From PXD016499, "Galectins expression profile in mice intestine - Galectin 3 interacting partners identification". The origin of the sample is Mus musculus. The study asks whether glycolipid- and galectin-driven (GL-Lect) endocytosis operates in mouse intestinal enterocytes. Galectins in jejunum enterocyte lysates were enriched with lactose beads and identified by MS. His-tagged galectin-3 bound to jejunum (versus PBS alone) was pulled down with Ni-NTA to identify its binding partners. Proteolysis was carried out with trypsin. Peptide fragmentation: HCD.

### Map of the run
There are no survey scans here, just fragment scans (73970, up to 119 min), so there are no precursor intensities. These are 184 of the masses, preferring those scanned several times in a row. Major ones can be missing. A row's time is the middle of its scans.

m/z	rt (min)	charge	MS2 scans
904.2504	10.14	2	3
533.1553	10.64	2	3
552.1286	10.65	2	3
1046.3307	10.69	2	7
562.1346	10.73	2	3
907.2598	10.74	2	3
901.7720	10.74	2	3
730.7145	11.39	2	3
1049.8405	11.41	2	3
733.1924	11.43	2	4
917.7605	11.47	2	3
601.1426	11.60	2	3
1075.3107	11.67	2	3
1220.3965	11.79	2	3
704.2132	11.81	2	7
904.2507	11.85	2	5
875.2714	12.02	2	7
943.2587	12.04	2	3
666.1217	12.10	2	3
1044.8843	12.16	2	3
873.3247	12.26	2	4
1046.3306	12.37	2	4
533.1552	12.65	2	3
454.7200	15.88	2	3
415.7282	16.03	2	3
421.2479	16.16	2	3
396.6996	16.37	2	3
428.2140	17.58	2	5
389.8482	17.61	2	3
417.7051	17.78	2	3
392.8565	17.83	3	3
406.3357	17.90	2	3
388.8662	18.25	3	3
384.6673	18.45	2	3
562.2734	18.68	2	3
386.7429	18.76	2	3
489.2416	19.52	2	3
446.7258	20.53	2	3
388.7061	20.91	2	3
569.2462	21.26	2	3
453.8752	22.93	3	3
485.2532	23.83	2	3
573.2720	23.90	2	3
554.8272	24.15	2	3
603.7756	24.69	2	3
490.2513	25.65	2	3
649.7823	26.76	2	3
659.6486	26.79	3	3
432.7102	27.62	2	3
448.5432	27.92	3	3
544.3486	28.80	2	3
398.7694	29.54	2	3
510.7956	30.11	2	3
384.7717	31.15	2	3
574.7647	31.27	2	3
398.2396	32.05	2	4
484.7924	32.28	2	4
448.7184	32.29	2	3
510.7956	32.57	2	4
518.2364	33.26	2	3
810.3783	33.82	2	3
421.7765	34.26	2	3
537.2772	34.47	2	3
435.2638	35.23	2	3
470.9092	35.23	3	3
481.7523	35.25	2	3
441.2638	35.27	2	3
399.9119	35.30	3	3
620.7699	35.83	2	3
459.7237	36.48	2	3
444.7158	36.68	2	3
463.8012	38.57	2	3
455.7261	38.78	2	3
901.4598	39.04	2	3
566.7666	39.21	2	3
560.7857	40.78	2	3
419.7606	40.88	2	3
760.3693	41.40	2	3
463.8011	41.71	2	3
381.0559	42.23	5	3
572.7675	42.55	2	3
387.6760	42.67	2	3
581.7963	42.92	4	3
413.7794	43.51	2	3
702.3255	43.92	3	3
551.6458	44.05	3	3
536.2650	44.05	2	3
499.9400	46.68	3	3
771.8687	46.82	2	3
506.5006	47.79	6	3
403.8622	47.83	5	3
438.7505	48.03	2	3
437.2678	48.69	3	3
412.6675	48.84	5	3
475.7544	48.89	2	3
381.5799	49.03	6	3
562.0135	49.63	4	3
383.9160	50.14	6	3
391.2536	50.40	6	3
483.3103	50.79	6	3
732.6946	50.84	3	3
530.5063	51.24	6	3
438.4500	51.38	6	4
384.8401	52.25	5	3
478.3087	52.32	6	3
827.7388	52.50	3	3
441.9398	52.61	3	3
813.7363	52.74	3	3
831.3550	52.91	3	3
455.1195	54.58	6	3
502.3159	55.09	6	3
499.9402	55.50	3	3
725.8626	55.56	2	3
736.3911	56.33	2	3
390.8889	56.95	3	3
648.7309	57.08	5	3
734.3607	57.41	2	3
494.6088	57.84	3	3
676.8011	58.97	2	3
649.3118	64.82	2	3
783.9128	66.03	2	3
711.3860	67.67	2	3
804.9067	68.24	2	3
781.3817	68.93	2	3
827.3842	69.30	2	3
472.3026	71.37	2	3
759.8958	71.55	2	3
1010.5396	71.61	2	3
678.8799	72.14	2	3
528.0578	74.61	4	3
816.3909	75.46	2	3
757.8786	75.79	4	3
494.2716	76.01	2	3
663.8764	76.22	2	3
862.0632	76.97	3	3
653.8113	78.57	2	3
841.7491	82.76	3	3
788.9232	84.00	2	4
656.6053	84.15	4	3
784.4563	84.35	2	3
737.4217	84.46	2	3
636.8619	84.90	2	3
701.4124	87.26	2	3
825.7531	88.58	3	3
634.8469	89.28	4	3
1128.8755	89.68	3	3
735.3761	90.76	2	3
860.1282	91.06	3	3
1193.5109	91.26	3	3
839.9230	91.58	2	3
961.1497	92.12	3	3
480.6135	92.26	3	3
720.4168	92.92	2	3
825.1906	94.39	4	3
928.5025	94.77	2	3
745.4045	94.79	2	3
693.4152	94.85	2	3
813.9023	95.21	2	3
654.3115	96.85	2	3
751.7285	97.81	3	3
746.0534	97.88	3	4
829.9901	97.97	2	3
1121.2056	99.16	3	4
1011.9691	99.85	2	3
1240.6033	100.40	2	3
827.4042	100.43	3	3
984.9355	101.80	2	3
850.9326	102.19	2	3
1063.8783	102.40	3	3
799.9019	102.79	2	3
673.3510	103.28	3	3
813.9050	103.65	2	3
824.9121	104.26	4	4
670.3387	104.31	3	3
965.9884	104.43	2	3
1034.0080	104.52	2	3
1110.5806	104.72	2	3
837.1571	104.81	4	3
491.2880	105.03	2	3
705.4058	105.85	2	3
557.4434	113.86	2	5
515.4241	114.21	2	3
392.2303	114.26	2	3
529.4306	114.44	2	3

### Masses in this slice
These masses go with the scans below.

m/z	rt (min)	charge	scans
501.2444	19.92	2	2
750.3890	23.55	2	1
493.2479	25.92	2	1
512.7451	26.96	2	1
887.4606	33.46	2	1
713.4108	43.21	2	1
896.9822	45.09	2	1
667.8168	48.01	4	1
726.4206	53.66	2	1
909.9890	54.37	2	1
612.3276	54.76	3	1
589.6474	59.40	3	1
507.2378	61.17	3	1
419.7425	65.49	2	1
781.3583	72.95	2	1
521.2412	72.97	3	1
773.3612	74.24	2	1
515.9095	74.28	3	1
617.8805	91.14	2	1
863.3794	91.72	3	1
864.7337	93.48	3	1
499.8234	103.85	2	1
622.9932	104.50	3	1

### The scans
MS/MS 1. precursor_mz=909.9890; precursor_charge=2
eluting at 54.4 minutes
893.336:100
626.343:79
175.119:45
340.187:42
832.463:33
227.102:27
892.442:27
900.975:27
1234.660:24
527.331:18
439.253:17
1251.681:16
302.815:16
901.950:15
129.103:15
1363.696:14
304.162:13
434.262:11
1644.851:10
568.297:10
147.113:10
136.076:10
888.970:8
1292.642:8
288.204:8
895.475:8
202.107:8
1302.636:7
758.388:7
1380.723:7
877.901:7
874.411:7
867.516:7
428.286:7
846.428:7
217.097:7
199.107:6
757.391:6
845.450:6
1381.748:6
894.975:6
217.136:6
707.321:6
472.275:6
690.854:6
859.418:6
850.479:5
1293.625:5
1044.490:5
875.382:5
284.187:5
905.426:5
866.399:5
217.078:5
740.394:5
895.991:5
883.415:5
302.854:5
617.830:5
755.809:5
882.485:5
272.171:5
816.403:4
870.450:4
Peptide call: (+26.02)-EALVEPASESPRPALAR, probability 0.90
Annotation: 175.119 is y1 +R, 527.331 is y5, 867.516 is y8 +SPR, 434.262 is y8++, 1251.681 is y12, 626.343 is y12++, 1380.723 is y13 +E, 690.854 is y13++, 740.394 is y14++ +V, 832.463 is y16++ +AL, 227.102 is b2 +(+26.02)-EA, 340.187 is b3 +L, 439.253 is b4 +V, 568.297 is b5 +E, 1292.642 is b12, 1644.851 is b16, 850.479 is y8-NH3, 1234.660 is y12-NH3, 617.830 is y12-NH3++, 1363.696 is y13-NH3, 199.107 is a2, 900.975 is precursor-H2O++

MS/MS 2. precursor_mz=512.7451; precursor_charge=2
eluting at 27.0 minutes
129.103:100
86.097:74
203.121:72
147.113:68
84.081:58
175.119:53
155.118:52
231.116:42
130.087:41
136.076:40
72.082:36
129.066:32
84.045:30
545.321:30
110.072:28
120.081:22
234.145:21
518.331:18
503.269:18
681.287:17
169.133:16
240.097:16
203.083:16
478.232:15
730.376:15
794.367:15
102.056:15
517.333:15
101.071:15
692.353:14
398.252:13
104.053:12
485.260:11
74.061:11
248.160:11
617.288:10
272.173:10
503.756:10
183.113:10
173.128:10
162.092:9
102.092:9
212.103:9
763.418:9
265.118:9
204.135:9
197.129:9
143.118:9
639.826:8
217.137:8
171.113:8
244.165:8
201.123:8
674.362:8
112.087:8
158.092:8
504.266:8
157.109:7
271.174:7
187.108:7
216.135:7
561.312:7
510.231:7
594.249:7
Peptide call: VMLSGM(+15.99)GEGK, probability 0.98
Annotation: 147.113 is y1 +K, 204.135 is y2 +G, 594.249 is y6, 681.287 is y7 +S, 794.367 is y8 +L, 231.116 is b2 +VM, 129.103 is y1-H2O, 130.087 is y1-NH3, 187.108 is y2-NH3, 730.376 is y8-CH4SO, 617.288 is b6-H2O, 203.121 is a2, 72.082 is imm(V), 84.045 is imm(E-H2O), 84.081 is imm(K-NH3), 86.097 is imm(L/I), 102.056 is imm(E), 104.053 is imm(M)

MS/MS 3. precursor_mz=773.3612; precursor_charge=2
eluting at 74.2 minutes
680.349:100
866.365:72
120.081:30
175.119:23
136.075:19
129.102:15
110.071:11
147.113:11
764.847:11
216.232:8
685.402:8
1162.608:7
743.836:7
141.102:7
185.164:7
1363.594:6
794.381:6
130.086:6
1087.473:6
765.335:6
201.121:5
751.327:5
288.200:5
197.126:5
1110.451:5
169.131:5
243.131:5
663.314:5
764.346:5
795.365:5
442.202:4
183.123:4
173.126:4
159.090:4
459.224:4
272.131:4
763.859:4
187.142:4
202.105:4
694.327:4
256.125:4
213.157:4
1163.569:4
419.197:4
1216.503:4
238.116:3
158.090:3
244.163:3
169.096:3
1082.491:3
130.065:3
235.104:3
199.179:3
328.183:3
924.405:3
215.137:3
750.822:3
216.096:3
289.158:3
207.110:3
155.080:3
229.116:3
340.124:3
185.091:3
Peptide call: (+26.02)-RFEYEDPFFNR, probability 0.90
Annotation: 175.119 is y1 +R, 289.158 is y2 +N, 680.349 is y5 +PFF, 795.365 is y6 +D, 924.405 is y7 +E, 1087.473 is y8 +Y, 1216.503 is y9 +E, 1363.594 is y10 +F, 183.123 is b1 +(+26.02)-R, 459.224 is b3 +FE, 751.327 is b5 +YE, 866.365 is b6 +D, 158.090 is y1-NH3, 272.131 is y2-NH3, 419.197 is y3-NH3, 663.314 is y5-NH3, 442.202 is b3-NH3, 764.346 is precursor-H2O++, 764.847 is precursor-NH3++, 120.081 is imm(F), 136.075 is imm(Y)

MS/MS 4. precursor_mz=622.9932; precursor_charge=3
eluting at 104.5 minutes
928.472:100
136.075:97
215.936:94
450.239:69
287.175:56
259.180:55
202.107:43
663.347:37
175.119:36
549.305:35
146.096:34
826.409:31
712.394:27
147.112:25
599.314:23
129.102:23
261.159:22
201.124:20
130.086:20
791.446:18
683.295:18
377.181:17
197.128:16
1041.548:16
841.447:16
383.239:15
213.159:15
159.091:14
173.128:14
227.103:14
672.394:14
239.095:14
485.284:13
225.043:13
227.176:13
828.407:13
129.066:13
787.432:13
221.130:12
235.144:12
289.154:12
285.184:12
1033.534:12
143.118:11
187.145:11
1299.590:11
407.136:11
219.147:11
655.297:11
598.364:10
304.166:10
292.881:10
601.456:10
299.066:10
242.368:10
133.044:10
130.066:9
Peptide call: (+26.02)-IFYVNYLSELSEHVK, probability 0.90
Annotation: 147.112 is y1 +K, 383.239 is y3 +HV, 599.314 is y5 +SE, 712.394 is y6 +L, 841.447 is y7 +E, 928.472 is y8 +S, 1041.548 is y9 +L, 287.175 is b2 +(+26.02)-IF, 450.239 is b3 +Y, 549.305 is b4 +V, 663.347 is b5 +N, 826.409 is b6 +Y, 129.102 is y1-H2O, 130.086 is y1-NH3, 259.180 is a2, 173.128 is internal LS-CO, 201.124 is internal LS, 377.181 is internal YVN, 136.075 is imm(Y)

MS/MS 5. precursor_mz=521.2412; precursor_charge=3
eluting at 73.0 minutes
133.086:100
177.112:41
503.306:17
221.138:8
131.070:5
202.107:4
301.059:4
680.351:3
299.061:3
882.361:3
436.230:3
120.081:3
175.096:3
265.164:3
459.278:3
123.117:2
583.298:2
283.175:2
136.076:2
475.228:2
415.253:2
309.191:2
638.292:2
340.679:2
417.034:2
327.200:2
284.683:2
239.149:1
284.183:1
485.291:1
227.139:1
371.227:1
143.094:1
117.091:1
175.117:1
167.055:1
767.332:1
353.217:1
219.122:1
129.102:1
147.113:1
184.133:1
Peptide call: (+42.01)-RFEYEDPFFNR, probability 0.30
Annotation: 175.117 is y1 +R, 436.230 is y3 +FN, 583.298 is y4 +F, 680.351 is y5 +P, 340.679 is y5++, 475.228 is b3 +(+42.01)-RFE, 638.292 is b4 +Y, 767.332 is b5 +E, 882.361 is b6 +D, 120.081 is imm(F), 136.076 is imm(Y)

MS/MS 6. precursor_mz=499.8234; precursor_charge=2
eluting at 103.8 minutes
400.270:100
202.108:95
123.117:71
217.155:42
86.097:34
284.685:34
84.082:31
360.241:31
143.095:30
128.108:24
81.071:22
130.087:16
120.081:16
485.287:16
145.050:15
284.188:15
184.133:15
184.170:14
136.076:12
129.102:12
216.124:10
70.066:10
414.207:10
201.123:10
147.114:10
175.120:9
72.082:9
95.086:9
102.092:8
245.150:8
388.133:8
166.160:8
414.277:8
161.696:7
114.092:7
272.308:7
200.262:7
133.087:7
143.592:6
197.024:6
Peptide call: unknown

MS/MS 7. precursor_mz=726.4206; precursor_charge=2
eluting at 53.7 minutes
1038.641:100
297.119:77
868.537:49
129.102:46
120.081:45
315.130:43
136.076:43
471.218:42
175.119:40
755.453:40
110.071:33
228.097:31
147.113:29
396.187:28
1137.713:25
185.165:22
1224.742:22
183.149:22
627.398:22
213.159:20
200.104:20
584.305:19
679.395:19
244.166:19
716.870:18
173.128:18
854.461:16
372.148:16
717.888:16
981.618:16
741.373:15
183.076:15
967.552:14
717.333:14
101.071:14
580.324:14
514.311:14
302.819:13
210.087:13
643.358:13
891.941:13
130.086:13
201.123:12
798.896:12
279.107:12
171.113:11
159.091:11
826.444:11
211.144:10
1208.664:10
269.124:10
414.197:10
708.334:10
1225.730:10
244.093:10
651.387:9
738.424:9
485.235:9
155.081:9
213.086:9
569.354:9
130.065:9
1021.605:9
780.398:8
Peptide call: (+26.02)-NSSVGLIQLNRPK, probability 0.90
Annotation: 147.113 is y1 +K, 244.166 is y2 +P, 514.311 is y4 +NR, 627.398 is y5 +L, 755.453 is y6 +Q, 868.537 is y7 +I, 981.618 is y8 +L, 1038.641 is y9 +G, 1137.713 is y10 +V, 569.354 is y10++, 1224.742 is y11 +S, 228.097 is b2 +(+26.02)-NS, 315.130 is b3 +S, 414.197 is b4 +V, 471.218 is b5 +G, 584.305 is b6 +L, 1208.664 is b11, 129.102 is y1-H2O, 130.086 is y1-NH3, 738.424 is y6-NH3, 1021.605 is y9-NH3, 210.087 is b2-H2O, 297.119 is b3-H2O, 396.187 is b4-H2O, 200.104 is a2, 171.113 is internal GL, 101.071 is imm(Q)

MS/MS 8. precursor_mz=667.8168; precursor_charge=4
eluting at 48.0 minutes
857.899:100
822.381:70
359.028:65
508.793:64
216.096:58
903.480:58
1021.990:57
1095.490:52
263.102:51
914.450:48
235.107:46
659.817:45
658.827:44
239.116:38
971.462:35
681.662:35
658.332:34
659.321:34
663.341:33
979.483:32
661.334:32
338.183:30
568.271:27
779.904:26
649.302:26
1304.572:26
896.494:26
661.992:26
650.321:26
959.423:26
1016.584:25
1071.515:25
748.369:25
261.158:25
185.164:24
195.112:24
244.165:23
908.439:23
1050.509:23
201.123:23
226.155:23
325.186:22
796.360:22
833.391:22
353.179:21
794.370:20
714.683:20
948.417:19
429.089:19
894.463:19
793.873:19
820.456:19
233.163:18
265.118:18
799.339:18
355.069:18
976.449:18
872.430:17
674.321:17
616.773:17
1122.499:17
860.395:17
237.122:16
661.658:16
Peptide call: FDYTVTNLAGGPKPHSHYDTEYR, probability 0.99
Annotation: 338.183 is y2 +YR, 568.271 is y4 +TE, 1304.572 is y10, 793.873 is y13++ +GPK, 822.381 is y14++ +G, 857.899 is y15++ +A, 914.450 is y16++ +L, 971.462 is y17++ +N, 1021.990 is y18++ +T, 681.662 is y18+++, 1071.515 is y19++ +V, 714.683 is y19+++, 748.369 is y20+++ +T, 263.102 is b2 +FD, 1122.499 is b11-NH3, 235.107 is a2, 794.370 is y13++ isotope

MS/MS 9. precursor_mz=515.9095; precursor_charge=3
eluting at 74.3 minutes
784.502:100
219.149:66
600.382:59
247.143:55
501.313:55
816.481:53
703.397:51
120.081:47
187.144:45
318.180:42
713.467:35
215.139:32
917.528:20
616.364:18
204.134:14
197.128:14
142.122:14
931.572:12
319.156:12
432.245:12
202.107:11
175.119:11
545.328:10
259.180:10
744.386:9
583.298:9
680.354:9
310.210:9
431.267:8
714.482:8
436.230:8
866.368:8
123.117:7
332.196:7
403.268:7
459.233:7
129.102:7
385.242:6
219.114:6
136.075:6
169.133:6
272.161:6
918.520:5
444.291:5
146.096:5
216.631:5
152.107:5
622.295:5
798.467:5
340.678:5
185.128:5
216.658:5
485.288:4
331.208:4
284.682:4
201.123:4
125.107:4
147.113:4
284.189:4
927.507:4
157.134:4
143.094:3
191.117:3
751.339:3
Same neutral mass and time as scan 3, whose b3, b5, b6 and y5 recur. So it is probably the same peptide, though this scan can't settle it alone.
Peptide call: no reliable match

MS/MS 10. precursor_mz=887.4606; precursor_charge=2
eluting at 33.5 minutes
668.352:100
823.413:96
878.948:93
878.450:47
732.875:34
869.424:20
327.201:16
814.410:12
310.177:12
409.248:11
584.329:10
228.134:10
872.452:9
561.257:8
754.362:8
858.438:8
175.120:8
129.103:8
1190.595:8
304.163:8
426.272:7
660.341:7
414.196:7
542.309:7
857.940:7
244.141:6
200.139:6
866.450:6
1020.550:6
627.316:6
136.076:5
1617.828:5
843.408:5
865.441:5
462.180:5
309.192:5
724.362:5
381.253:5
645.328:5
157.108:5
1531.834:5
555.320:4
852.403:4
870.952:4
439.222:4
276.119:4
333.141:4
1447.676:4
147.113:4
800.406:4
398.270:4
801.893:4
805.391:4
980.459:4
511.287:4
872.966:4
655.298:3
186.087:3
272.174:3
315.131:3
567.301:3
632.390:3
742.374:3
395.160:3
Peptide call: RSPSRPLPEVTDEYK, probability 0.99
Annotation: 147.113 is y1 +K, 310.177 is y2 +Y, 439.222 is y3 +E, 655.298 is y5 +TD, 754.362 is y6 +V, 980.459 is y8 +PE, 1190.595 is y10 +PL, 1617.828 is y14, 244.141 is b2 +RS, 584.329 is b5 +PSR, 1020.550 is b9, 668.352 is b12++ +VTD, 732.875 is b13++ +E, 814.410 is b14++ +Y, 129.103 is y1-H2O, 800.406 is y14-H2O++, 567.301 is b5-NH3, 724.362 is b13-NH3++, 805.391 is b14-H2O++, 878.450 is precursor-H2O++, 878.948 is precursor-NH3++, 136.076 is imm(Y)

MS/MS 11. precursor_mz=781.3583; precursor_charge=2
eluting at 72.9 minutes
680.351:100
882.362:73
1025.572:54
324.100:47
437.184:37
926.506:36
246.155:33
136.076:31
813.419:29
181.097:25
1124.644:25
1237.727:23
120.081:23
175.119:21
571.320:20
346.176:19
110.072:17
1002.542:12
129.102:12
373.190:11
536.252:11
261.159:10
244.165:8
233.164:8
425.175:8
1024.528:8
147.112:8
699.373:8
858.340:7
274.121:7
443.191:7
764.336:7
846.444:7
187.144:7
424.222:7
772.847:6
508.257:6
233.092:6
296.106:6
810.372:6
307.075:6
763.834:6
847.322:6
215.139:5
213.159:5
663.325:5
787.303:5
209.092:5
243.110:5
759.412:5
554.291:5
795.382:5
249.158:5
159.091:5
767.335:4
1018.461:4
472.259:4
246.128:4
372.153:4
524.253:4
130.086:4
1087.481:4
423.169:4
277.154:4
Peptide call: no reliable match

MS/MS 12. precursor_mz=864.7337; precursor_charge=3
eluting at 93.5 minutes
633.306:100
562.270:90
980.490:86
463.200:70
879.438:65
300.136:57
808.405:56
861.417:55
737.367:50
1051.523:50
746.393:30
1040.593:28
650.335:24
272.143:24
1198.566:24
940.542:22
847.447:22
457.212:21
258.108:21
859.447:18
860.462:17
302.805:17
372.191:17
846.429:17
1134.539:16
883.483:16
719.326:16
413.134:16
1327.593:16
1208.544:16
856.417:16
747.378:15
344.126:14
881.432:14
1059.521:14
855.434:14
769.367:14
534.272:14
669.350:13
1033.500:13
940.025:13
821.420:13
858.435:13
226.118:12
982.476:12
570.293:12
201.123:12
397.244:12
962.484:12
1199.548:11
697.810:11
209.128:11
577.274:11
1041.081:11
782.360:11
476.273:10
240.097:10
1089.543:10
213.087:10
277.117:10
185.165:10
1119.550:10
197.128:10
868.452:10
Peptide call: (+26.02)-LC(+57.02)YVALDFEQEM(+15.99)ATAASSSSLEK, probability 0.90
Annotation: 476.273 is y4, 650.335 is y6 +SS, 737.367 is y7 +S, 808.405 is y8 +A, 879.438 is y9 +A, 980.490 is y10 +T, 1051.523 is y11 +A, 1198.566 is y12 +M(+15.99), 1327.593 is y13 +E, 300.136 is b2 +(+26.02)-LC(+57.02), 463.200 is b3 +Y, 562.270 is b4 +V, 633.306 is b5 +A, 746.393 is b6 +L, 861.417 is b7 +D, 962.484 is y10-H2O, 1033.500 is y11-H2O, 719.326 is y14-H2O++, 272.143 is a2, 534.272 is a4, 201.123 is internal SL, 240.097 is internal EQ-H2O, 258.108 is internal EQ, 277.117 is internal FE

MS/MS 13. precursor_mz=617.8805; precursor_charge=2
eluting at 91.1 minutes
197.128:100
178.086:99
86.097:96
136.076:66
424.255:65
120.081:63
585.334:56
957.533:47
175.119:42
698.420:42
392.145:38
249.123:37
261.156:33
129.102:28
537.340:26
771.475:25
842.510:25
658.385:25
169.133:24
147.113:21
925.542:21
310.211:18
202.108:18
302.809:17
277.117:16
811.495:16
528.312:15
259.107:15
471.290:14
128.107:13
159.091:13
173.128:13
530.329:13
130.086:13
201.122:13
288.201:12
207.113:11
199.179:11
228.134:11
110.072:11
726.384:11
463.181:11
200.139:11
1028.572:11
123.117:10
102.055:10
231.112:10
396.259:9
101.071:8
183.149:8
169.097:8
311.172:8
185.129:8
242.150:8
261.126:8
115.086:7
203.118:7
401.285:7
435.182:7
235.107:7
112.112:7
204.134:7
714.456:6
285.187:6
Peptide call: (+26.02)-LGINLLGGPLGGK, probability 0.85
Annotation: 147.113 is y1 +K, 204.134 is y2 +G, 261.156 is y3 +G, 471.290 is y5 +PL, 528.312 is y6 +G, 585.334 is y7 +G, 698.420 is y8 +L, 811.495 is y9 +L, 925.542 is y10 +N, 197.128 is b2 +(+26.02)-LG, 310.211 is b3 +I, 424.255 is b4 +N, 537.340 is b5 +L, 129.102 is y1-H2O, 130.086 is y1-NH3, 112.112 is a1, 169.133 is a2, 396.259 is a4, 228.134 is internal LGG, 86.097 is imm(L/I)

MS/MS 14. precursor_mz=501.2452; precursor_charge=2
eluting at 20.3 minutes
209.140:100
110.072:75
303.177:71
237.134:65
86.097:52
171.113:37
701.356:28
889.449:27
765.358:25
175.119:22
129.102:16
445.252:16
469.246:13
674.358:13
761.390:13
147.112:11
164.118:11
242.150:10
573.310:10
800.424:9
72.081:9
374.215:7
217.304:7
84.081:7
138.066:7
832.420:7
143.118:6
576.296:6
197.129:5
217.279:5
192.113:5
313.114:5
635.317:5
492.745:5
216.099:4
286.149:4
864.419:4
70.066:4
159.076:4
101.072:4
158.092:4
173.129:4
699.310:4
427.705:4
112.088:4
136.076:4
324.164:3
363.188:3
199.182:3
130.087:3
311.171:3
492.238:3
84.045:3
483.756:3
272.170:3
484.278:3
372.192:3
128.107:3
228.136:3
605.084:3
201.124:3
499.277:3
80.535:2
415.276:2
Peptide call: HVSLM(+15.99)DQR, probability 0.98
Annotation: 175.119 is y1 +R, 303.177 is y2 +Q, 765.358 is y6, 864.419 is y7 +V, 237.134 is b2 +HV, 324.164 is b3 +S, 699.310 is b6 +LM(+15.99)D, 158.092 is y1-NH3, 286.149 is y2-NH3, 701.356 is y6-CH4SO, 800.424 is y7-CH4SO, 635.317 is b6-CH4SO, 209.140 is a2, 469.246 is precursor-CH4SO++, 492.238 is precursor-H2O++, 173.129 is internal SL-CO, 201.124 is internal SL, 72.081 is imm(V), 84.045 is imm(Q-NH3), 86.097 is imm(L/I), 101.072 is imm(Q), 110.072 is imm(H), 112.088 is imm(R-NH3)

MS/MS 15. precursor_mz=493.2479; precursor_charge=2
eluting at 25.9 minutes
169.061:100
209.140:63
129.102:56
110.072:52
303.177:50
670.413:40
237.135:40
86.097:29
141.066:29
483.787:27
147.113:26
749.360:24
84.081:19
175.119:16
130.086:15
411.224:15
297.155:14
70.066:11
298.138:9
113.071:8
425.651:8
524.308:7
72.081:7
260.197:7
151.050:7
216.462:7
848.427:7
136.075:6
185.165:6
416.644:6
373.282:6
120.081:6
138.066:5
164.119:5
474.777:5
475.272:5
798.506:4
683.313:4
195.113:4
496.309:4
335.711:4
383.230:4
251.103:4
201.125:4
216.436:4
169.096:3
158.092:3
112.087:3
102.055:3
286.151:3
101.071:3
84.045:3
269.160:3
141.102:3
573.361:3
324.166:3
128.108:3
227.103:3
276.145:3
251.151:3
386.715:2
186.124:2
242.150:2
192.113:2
Relative to scan 14, this peptide measures about 15.99 Da lighter. The peaks in common include that scan's b2, b3, y1 and y2. Shifted by that mass: scan 14's b6 to 683.313, y6 to 749.360, y7 to 848.427.
Peptide call: HVSLMDQR, probability 0.99
Annotation: 175.119 is y1 +R, 303.177 is y2 +Q, 749.360 is y6, 848.427 is y7 +V, 237.135 is b2 +HV, 324.166 is b3 +S, 683.313 is b6 +LMD, 158.092 is y1-NH3, 286.151 is y2-NH3, 209.140 is a2, 72.081 is imm(V), 84.045 is imm(Q-NH3), 86.097 is imm(L/I), 101.071 is imm(Q), 110.072 is imm(H), 112.087 is imm(R-NH3)

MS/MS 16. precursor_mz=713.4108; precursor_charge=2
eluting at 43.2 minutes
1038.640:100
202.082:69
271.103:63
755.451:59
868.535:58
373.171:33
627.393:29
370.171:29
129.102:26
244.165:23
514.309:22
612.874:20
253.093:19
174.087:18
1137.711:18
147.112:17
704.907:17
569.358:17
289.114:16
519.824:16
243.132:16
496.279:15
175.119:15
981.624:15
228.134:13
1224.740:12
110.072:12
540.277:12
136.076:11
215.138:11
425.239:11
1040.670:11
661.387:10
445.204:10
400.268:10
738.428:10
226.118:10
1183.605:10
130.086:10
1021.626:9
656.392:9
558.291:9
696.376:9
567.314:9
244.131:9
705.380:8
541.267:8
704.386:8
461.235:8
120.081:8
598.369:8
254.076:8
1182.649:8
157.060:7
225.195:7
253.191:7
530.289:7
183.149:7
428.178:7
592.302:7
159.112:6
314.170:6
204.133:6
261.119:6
Relative to scan 7, this peptide measures about 26.02 Da lighter. The peaks in common include that scan's y5, y6, y7, y8, y9, y10, y10++ and y11. Shifted by that mass: that scan's b2 to 202.082, b3 to 289.114, b5 to 445.204, b6 to 558.291, b11 to 1182.649.
Peptide call: NSSVGLIQLNRPK, probability 0.99
Annotation: 147.112 is y1 +K, 244.165 is y2 +P, 400.268 is y3 +R, 514.309 is y4 +N, 627.393 is y5 +L, 755.451 is y6 +Q, 868.535 is y7 +I, 981.624 is y8 +L, 1038.640 is y9 +G, 519.824 is y9++, 1137.711 is y10 +V, 569.358 is y10++, 1224.740 is y11 +S, 612.874 is y11++, 656.392 is y12++ +S, 202.082 is b2 +NS, 289.114 is b3 +S, 445.204 is b5 +VG, 558.291 is b6 +L, 1182.649 is b11, 129.102 is y1-H2O, 130.086 is y1-NH3, 738.428 is y6-NH3, 271.103 is b3-H2O, 370.171 is b4-H2O, 428.178 is b5-NH3, 540.277 is b6-H2O, 174.087 is a2, 261.119 is a3, 530.289 is a6, 226.118 is internal SVG-H2O, 228.134 is internal LN, 244.131 is internal SVG

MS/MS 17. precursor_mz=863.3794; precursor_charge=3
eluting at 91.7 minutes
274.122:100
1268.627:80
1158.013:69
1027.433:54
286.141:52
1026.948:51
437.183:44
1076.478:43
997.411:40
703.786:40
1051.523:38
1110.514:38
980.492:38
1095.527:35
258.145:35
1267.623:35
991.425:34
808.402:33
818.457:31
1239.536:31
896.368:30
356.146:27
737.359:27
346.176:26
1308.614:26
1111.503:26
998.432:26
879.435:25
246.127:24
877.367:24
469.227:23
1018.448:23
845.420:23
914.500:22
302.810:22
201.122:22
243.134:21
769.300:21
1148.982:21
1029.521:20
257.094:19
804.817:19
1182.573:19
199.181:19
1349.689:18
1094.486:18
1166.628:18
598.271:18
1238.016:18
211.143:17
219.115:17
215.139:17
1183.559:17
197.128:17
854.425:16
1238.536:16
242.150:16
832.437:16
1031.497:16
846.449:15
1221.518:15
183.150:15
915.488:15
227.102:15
Relative to scan 12, this peptide measures about 4.06 Da lighter. The peaks in common include that scan's y7, y8, y9, y10 and y11.
Peptide call: LC(+57.02)YVALDFEQEMATAASSSSLEK + a calcium ion in place of two protons (+37.947 Da) (site open), probability 0.90
Annotation: 737.359 is y7, 808.402 is y8 +A, 879.435 is y9 +A, 980.492 is y10 +T, 1051.523 is y11 +A, 1182.573 is y12 +M, 877.367 is y16++, 991.425 is y18++ +LD, 1026.948 is y19++ +A, 1076.478 is y20++ +V, 1158.013 is y21++ +Y, 1238.016 is y22++ +C(+57.02), 274.122 is b2 +LC(+57.02), 437.183 is b3 +Y, 1111.503 is b9, 258.145 is y2-H2O, 1148.982 is y21-H2O++, 246.127 is a2

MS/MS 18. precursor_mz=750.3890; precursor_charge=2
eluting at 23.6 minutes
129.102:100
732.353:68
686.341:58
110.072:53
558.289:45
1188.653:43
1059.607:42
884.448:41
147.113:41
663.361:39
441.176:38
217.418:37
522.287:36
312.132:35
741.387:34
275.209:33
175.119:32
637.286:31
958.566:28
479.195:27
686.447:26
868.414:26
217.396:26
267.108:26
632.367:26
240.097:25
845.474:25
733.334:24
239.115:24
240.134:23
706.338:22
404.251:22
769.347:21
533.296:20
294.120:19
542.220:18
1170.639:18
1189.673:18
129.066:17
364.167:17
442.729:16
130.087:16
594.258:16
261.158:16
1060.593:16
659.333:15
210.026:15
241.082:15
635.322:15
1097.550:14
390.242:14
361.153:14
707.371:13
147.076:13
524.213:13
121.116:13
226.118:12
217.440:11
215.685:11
Peptide call: SSHETLNVVEEKK, probability 0.99
Annotation: 147.113 is y1 +K, 275.209 is y2 +K, 404.251 is y3 +E, 533.296 is y4 +E, 632.367 is y5 +V, 845.474 is y7 +NV, 958.566 is y8 +L, 1059.607 is y9 +T, 1188.653 is y10 +E, 663.361 is y11++ +H, 312.132 is b3 +SSH, 441.176 is b4 +E, 542.220 is b5 +T, 769.347 is b7 +LN, 868.414 is b8 +V, 129.102 is y1-H2O, 130.087 is y1-NH3, 1170.639 is y10-H2O, 294.120 is b3-H2O, 524.213 is b5-H2O, 637.286 is b6-H2O, 147.076 is a2, 741.387 is precursor-H2O++, 239.115 is internal HE-CO, 267.108 is internal HE, 110.072 is imm(H)

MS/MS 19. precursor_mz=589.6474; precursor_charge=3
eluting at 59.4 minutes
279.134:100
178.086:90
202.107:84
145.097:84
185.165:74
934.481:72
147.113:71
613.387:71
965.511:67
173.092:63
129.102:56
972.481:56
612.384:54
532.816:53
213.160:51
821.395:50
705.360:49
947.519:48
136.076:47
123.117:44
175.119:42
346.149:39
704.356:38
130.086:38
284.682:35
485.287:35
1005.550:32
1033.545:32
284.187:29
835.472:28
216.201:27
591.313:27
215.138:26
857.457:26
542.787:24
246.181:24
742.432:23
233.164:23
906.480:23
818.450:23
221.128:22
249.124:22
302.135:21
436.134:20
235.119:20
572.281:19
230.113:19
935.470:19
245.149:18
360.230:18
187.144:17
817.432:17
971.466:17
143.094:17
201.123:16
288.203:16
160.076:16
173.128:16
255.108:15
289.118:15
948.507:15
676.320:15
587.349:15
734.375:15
Peptide call: EETILPHSSSVAEVLR, probability 0.80
Annotation: 175.119 is y1 +R, 288.203 is y2 +L, 587.349 is y5 +AEV, 947.519 is y9, 542.787 is y10++ +H, 591.313 is y11++ +P

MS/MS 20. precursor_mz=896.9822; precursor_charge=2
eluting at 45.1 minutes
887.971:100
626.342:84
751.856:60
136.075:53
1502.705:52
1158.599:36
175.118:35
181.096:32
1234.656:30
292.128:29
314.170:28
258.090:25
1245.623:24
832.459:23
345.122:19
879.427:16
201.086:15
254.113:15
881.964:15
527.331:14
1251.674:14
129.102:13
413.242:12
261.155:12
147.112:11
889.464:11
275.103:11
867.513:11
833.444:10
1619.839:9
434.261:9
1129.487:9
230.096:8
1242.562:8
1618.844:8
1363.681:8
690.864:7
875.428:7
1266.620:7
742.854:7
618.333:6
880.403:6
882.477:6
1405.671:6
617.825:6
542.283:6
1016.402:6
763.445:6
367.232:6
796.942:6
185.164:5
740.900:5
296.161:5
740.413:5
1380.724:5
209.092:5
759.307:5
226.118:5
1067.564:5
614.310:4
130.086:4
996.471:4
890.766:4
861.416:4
Against scan 1, this peptide measures about 26.01 Da lighter. The peaks in common include scan 1's y5, y8, y8++, y12, y12++, y13, y13++ and y16++. Moved by the same mass: scan 1's b2 to 201.086, b3 to 314.170, b4 to 413.242, b5 to 542.283, b12 to 1266.620.
Peptide call: EALVEPASESPRPALAR, probability 0.99
Annotation: 175.118 is y1 +R, 527.331 is y5, 867.513 is y8 +SPR, 434.261 is y8++, 1251.674 is y12, 626.342 is y12++, 1380.724 is y13 +E, 690.864 is y13++, 796.942 is y15++ +LV, 832.459 is y16++ +A, 201.086 is b2 +EA, 314.170 is b3 +L, 413.242 is b4 +V, 542.283 is b5 +E, 1266.620 is b12, 1363.681 is b13 +P, 1618.844 is b16 +ALA, 1234.656 is y12-NH3, 617.825 is y12-NH3++, 296.161 is b3-H2O, 887.971 is precursor-H2O++, 1619.839 is b16 isotope

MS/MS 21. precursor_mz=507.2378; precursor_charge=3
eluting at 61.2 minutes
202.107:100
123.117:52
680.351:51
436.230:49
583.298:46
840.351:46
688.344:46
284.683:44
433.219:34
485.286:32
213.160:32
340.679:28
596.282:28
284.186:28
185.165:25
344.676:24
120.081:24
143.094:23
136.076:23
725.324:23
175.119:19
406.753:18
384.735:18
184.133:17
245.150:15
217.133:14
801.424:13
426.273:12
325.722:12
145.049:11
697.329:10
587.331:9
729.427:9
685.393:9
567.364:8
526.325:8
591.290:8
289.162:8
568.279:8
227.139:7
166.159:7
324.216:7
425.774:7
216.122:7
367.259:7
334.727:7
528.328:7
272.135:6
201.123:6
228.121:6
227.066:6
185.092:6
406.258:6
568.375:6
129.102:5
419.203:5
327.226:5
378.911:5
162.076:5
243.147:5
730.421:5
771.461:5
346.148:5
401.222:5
Relative to scan 3, this peptide measures about 26.02 Da lighter. Shared peaks include scan 3's y1, y2 and y5. Shifted by that mass: scan 3's b3 to 433.219, b5 to 725.324, b6 to 840.351.
Peptide call: RFEYEDPFFNR, probability 0.99
Annotation: 175.119 is y1 +R, 289.162 is y2 +N, 436.230 is y3 +F, 583.298 is y4 +F, 680.351 is y5 +P, 340.679 is y5++, 433.219 is b3 +RFE, 596.282 is b4 +Y, 725.324 is b5 +E, 840.351 is b6 +D, 272.135 is y2-NH3, 419.203 is y3-NH3, 697.329 is a5, 120.081 is imm(F), 136.076 is imm(Y)

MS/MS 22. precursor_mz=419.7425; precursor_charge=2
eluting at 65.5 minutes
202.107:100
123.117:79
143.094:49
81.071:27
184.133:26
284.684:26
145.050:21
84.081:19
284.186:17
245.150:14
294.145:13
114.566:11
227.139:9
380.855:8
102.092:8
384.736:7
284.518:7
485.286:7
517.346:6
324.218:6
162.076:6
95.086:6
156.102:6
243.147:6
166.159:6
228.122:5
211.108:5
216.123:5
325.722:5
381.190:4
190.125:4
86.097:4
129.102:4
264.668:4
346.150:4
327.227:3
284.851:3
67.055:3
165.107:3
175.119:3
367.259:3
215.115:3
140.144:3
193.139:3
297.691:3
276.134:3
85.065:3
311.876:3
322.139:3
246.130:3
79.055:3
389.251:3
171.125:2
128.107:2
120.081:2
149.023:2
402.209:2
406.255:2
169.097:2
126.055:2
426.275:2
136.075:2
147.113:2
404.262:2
Peptide call: no confident match

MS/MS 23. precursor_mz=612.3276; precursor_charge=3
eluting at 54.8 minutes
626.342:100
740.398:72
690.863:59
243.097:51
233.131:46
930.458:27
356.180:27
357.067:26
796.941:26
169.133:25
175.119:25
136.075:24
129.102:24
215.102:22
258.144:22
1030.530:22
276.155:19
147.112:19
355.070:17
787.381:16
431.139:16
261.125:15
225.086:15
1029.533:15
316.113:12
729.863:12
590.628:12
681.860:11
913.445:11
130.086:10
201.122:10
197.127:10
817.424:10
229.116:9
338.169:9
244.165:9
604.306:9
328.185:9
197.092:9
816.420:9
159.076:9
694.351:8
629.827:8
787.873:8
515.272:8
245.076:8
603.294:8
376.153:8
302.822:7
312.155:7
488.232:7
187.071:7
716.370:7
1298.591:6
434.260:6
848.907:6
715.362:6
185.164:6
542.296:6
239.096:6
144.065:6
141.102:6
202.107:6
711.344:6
Peptide call: (+42.01)-EALVEPASESPRPALAR, probability 0.30
Annotation: 175.119 is y1 +R, 434.260 is y8++, 542.296 is y10++ +SE, 626.342 is y12++ +PA, 690.863 is y13++ +E, 740.398 is y14++ +V, 796.941 is y15++ +L, 243.097 is b2 +(+42.01)-EA, 356.180 is b3 +L, 681.860 is y13-H2O++, 225.086 is b2-H2O, 338.169 is b3-H2O, 694.351 is b13-H2O++, 729.863 is b14-H2O++, 144.065 is a1, 215.102 is a2, 328.185 is a3, 159.076 is internal AS, 201.122 is internal VE-CO, 229.116 is internal VE

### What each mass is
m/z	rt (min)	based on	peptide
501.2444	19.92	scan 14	HVSLM(+15.99)DQR
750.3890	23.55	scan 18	SSHETLNVVEEKK
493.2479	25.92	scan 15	HVSLMDQR
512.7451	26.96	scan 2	VMLSGM(+15.99)GEGK
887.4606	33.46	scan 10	RSPSRPLPEVTDEYK
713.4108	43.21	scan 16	NSSVGLIQLNRPK
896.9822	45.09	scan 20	EALVEPASESPRPALAR
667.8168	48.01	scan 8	FDYTVTNLAGGPKPHSHYDTEYR
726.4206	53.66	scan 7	(+26.02)-NSSVGLIQLNRPK
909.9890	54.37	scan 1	(+26.02)-EALVEPASESPRPALAR
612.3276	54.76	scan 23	(+42.01)-EALVEPASESPRPALAR (only a guess)
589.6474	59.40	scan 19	EETILPHSSSVAEVLR (uncertain)
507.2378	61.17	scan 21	RFEYEDPFFNR
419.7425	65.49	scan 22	unassigned
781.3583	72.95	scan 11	unassigned
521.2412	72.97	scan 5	(+42.01)-RFEYEDPFFNR (only a guess)
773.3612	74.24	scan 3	(+26.02)-RFEYEDPFFNR
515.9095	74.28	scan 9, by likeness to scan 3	(+26.02)-RFEYEDPFFNR
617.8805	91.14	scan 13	(+26.02)-LGINLLGGPLGGK
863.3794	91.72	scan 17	LC(+57.02)YVALDFEQEMATAASSSSLEK plus a calcium ion in place of two protons (+37.947 Da), site not determined
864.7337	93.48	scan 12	(+26.02)-LC(+57.02)YVALDFEQEM(+15.99)ATAASSSSLEK
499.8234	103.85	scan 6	unassigned
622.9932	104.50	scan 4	(+26.02)-IFYVNYLSELSEHVK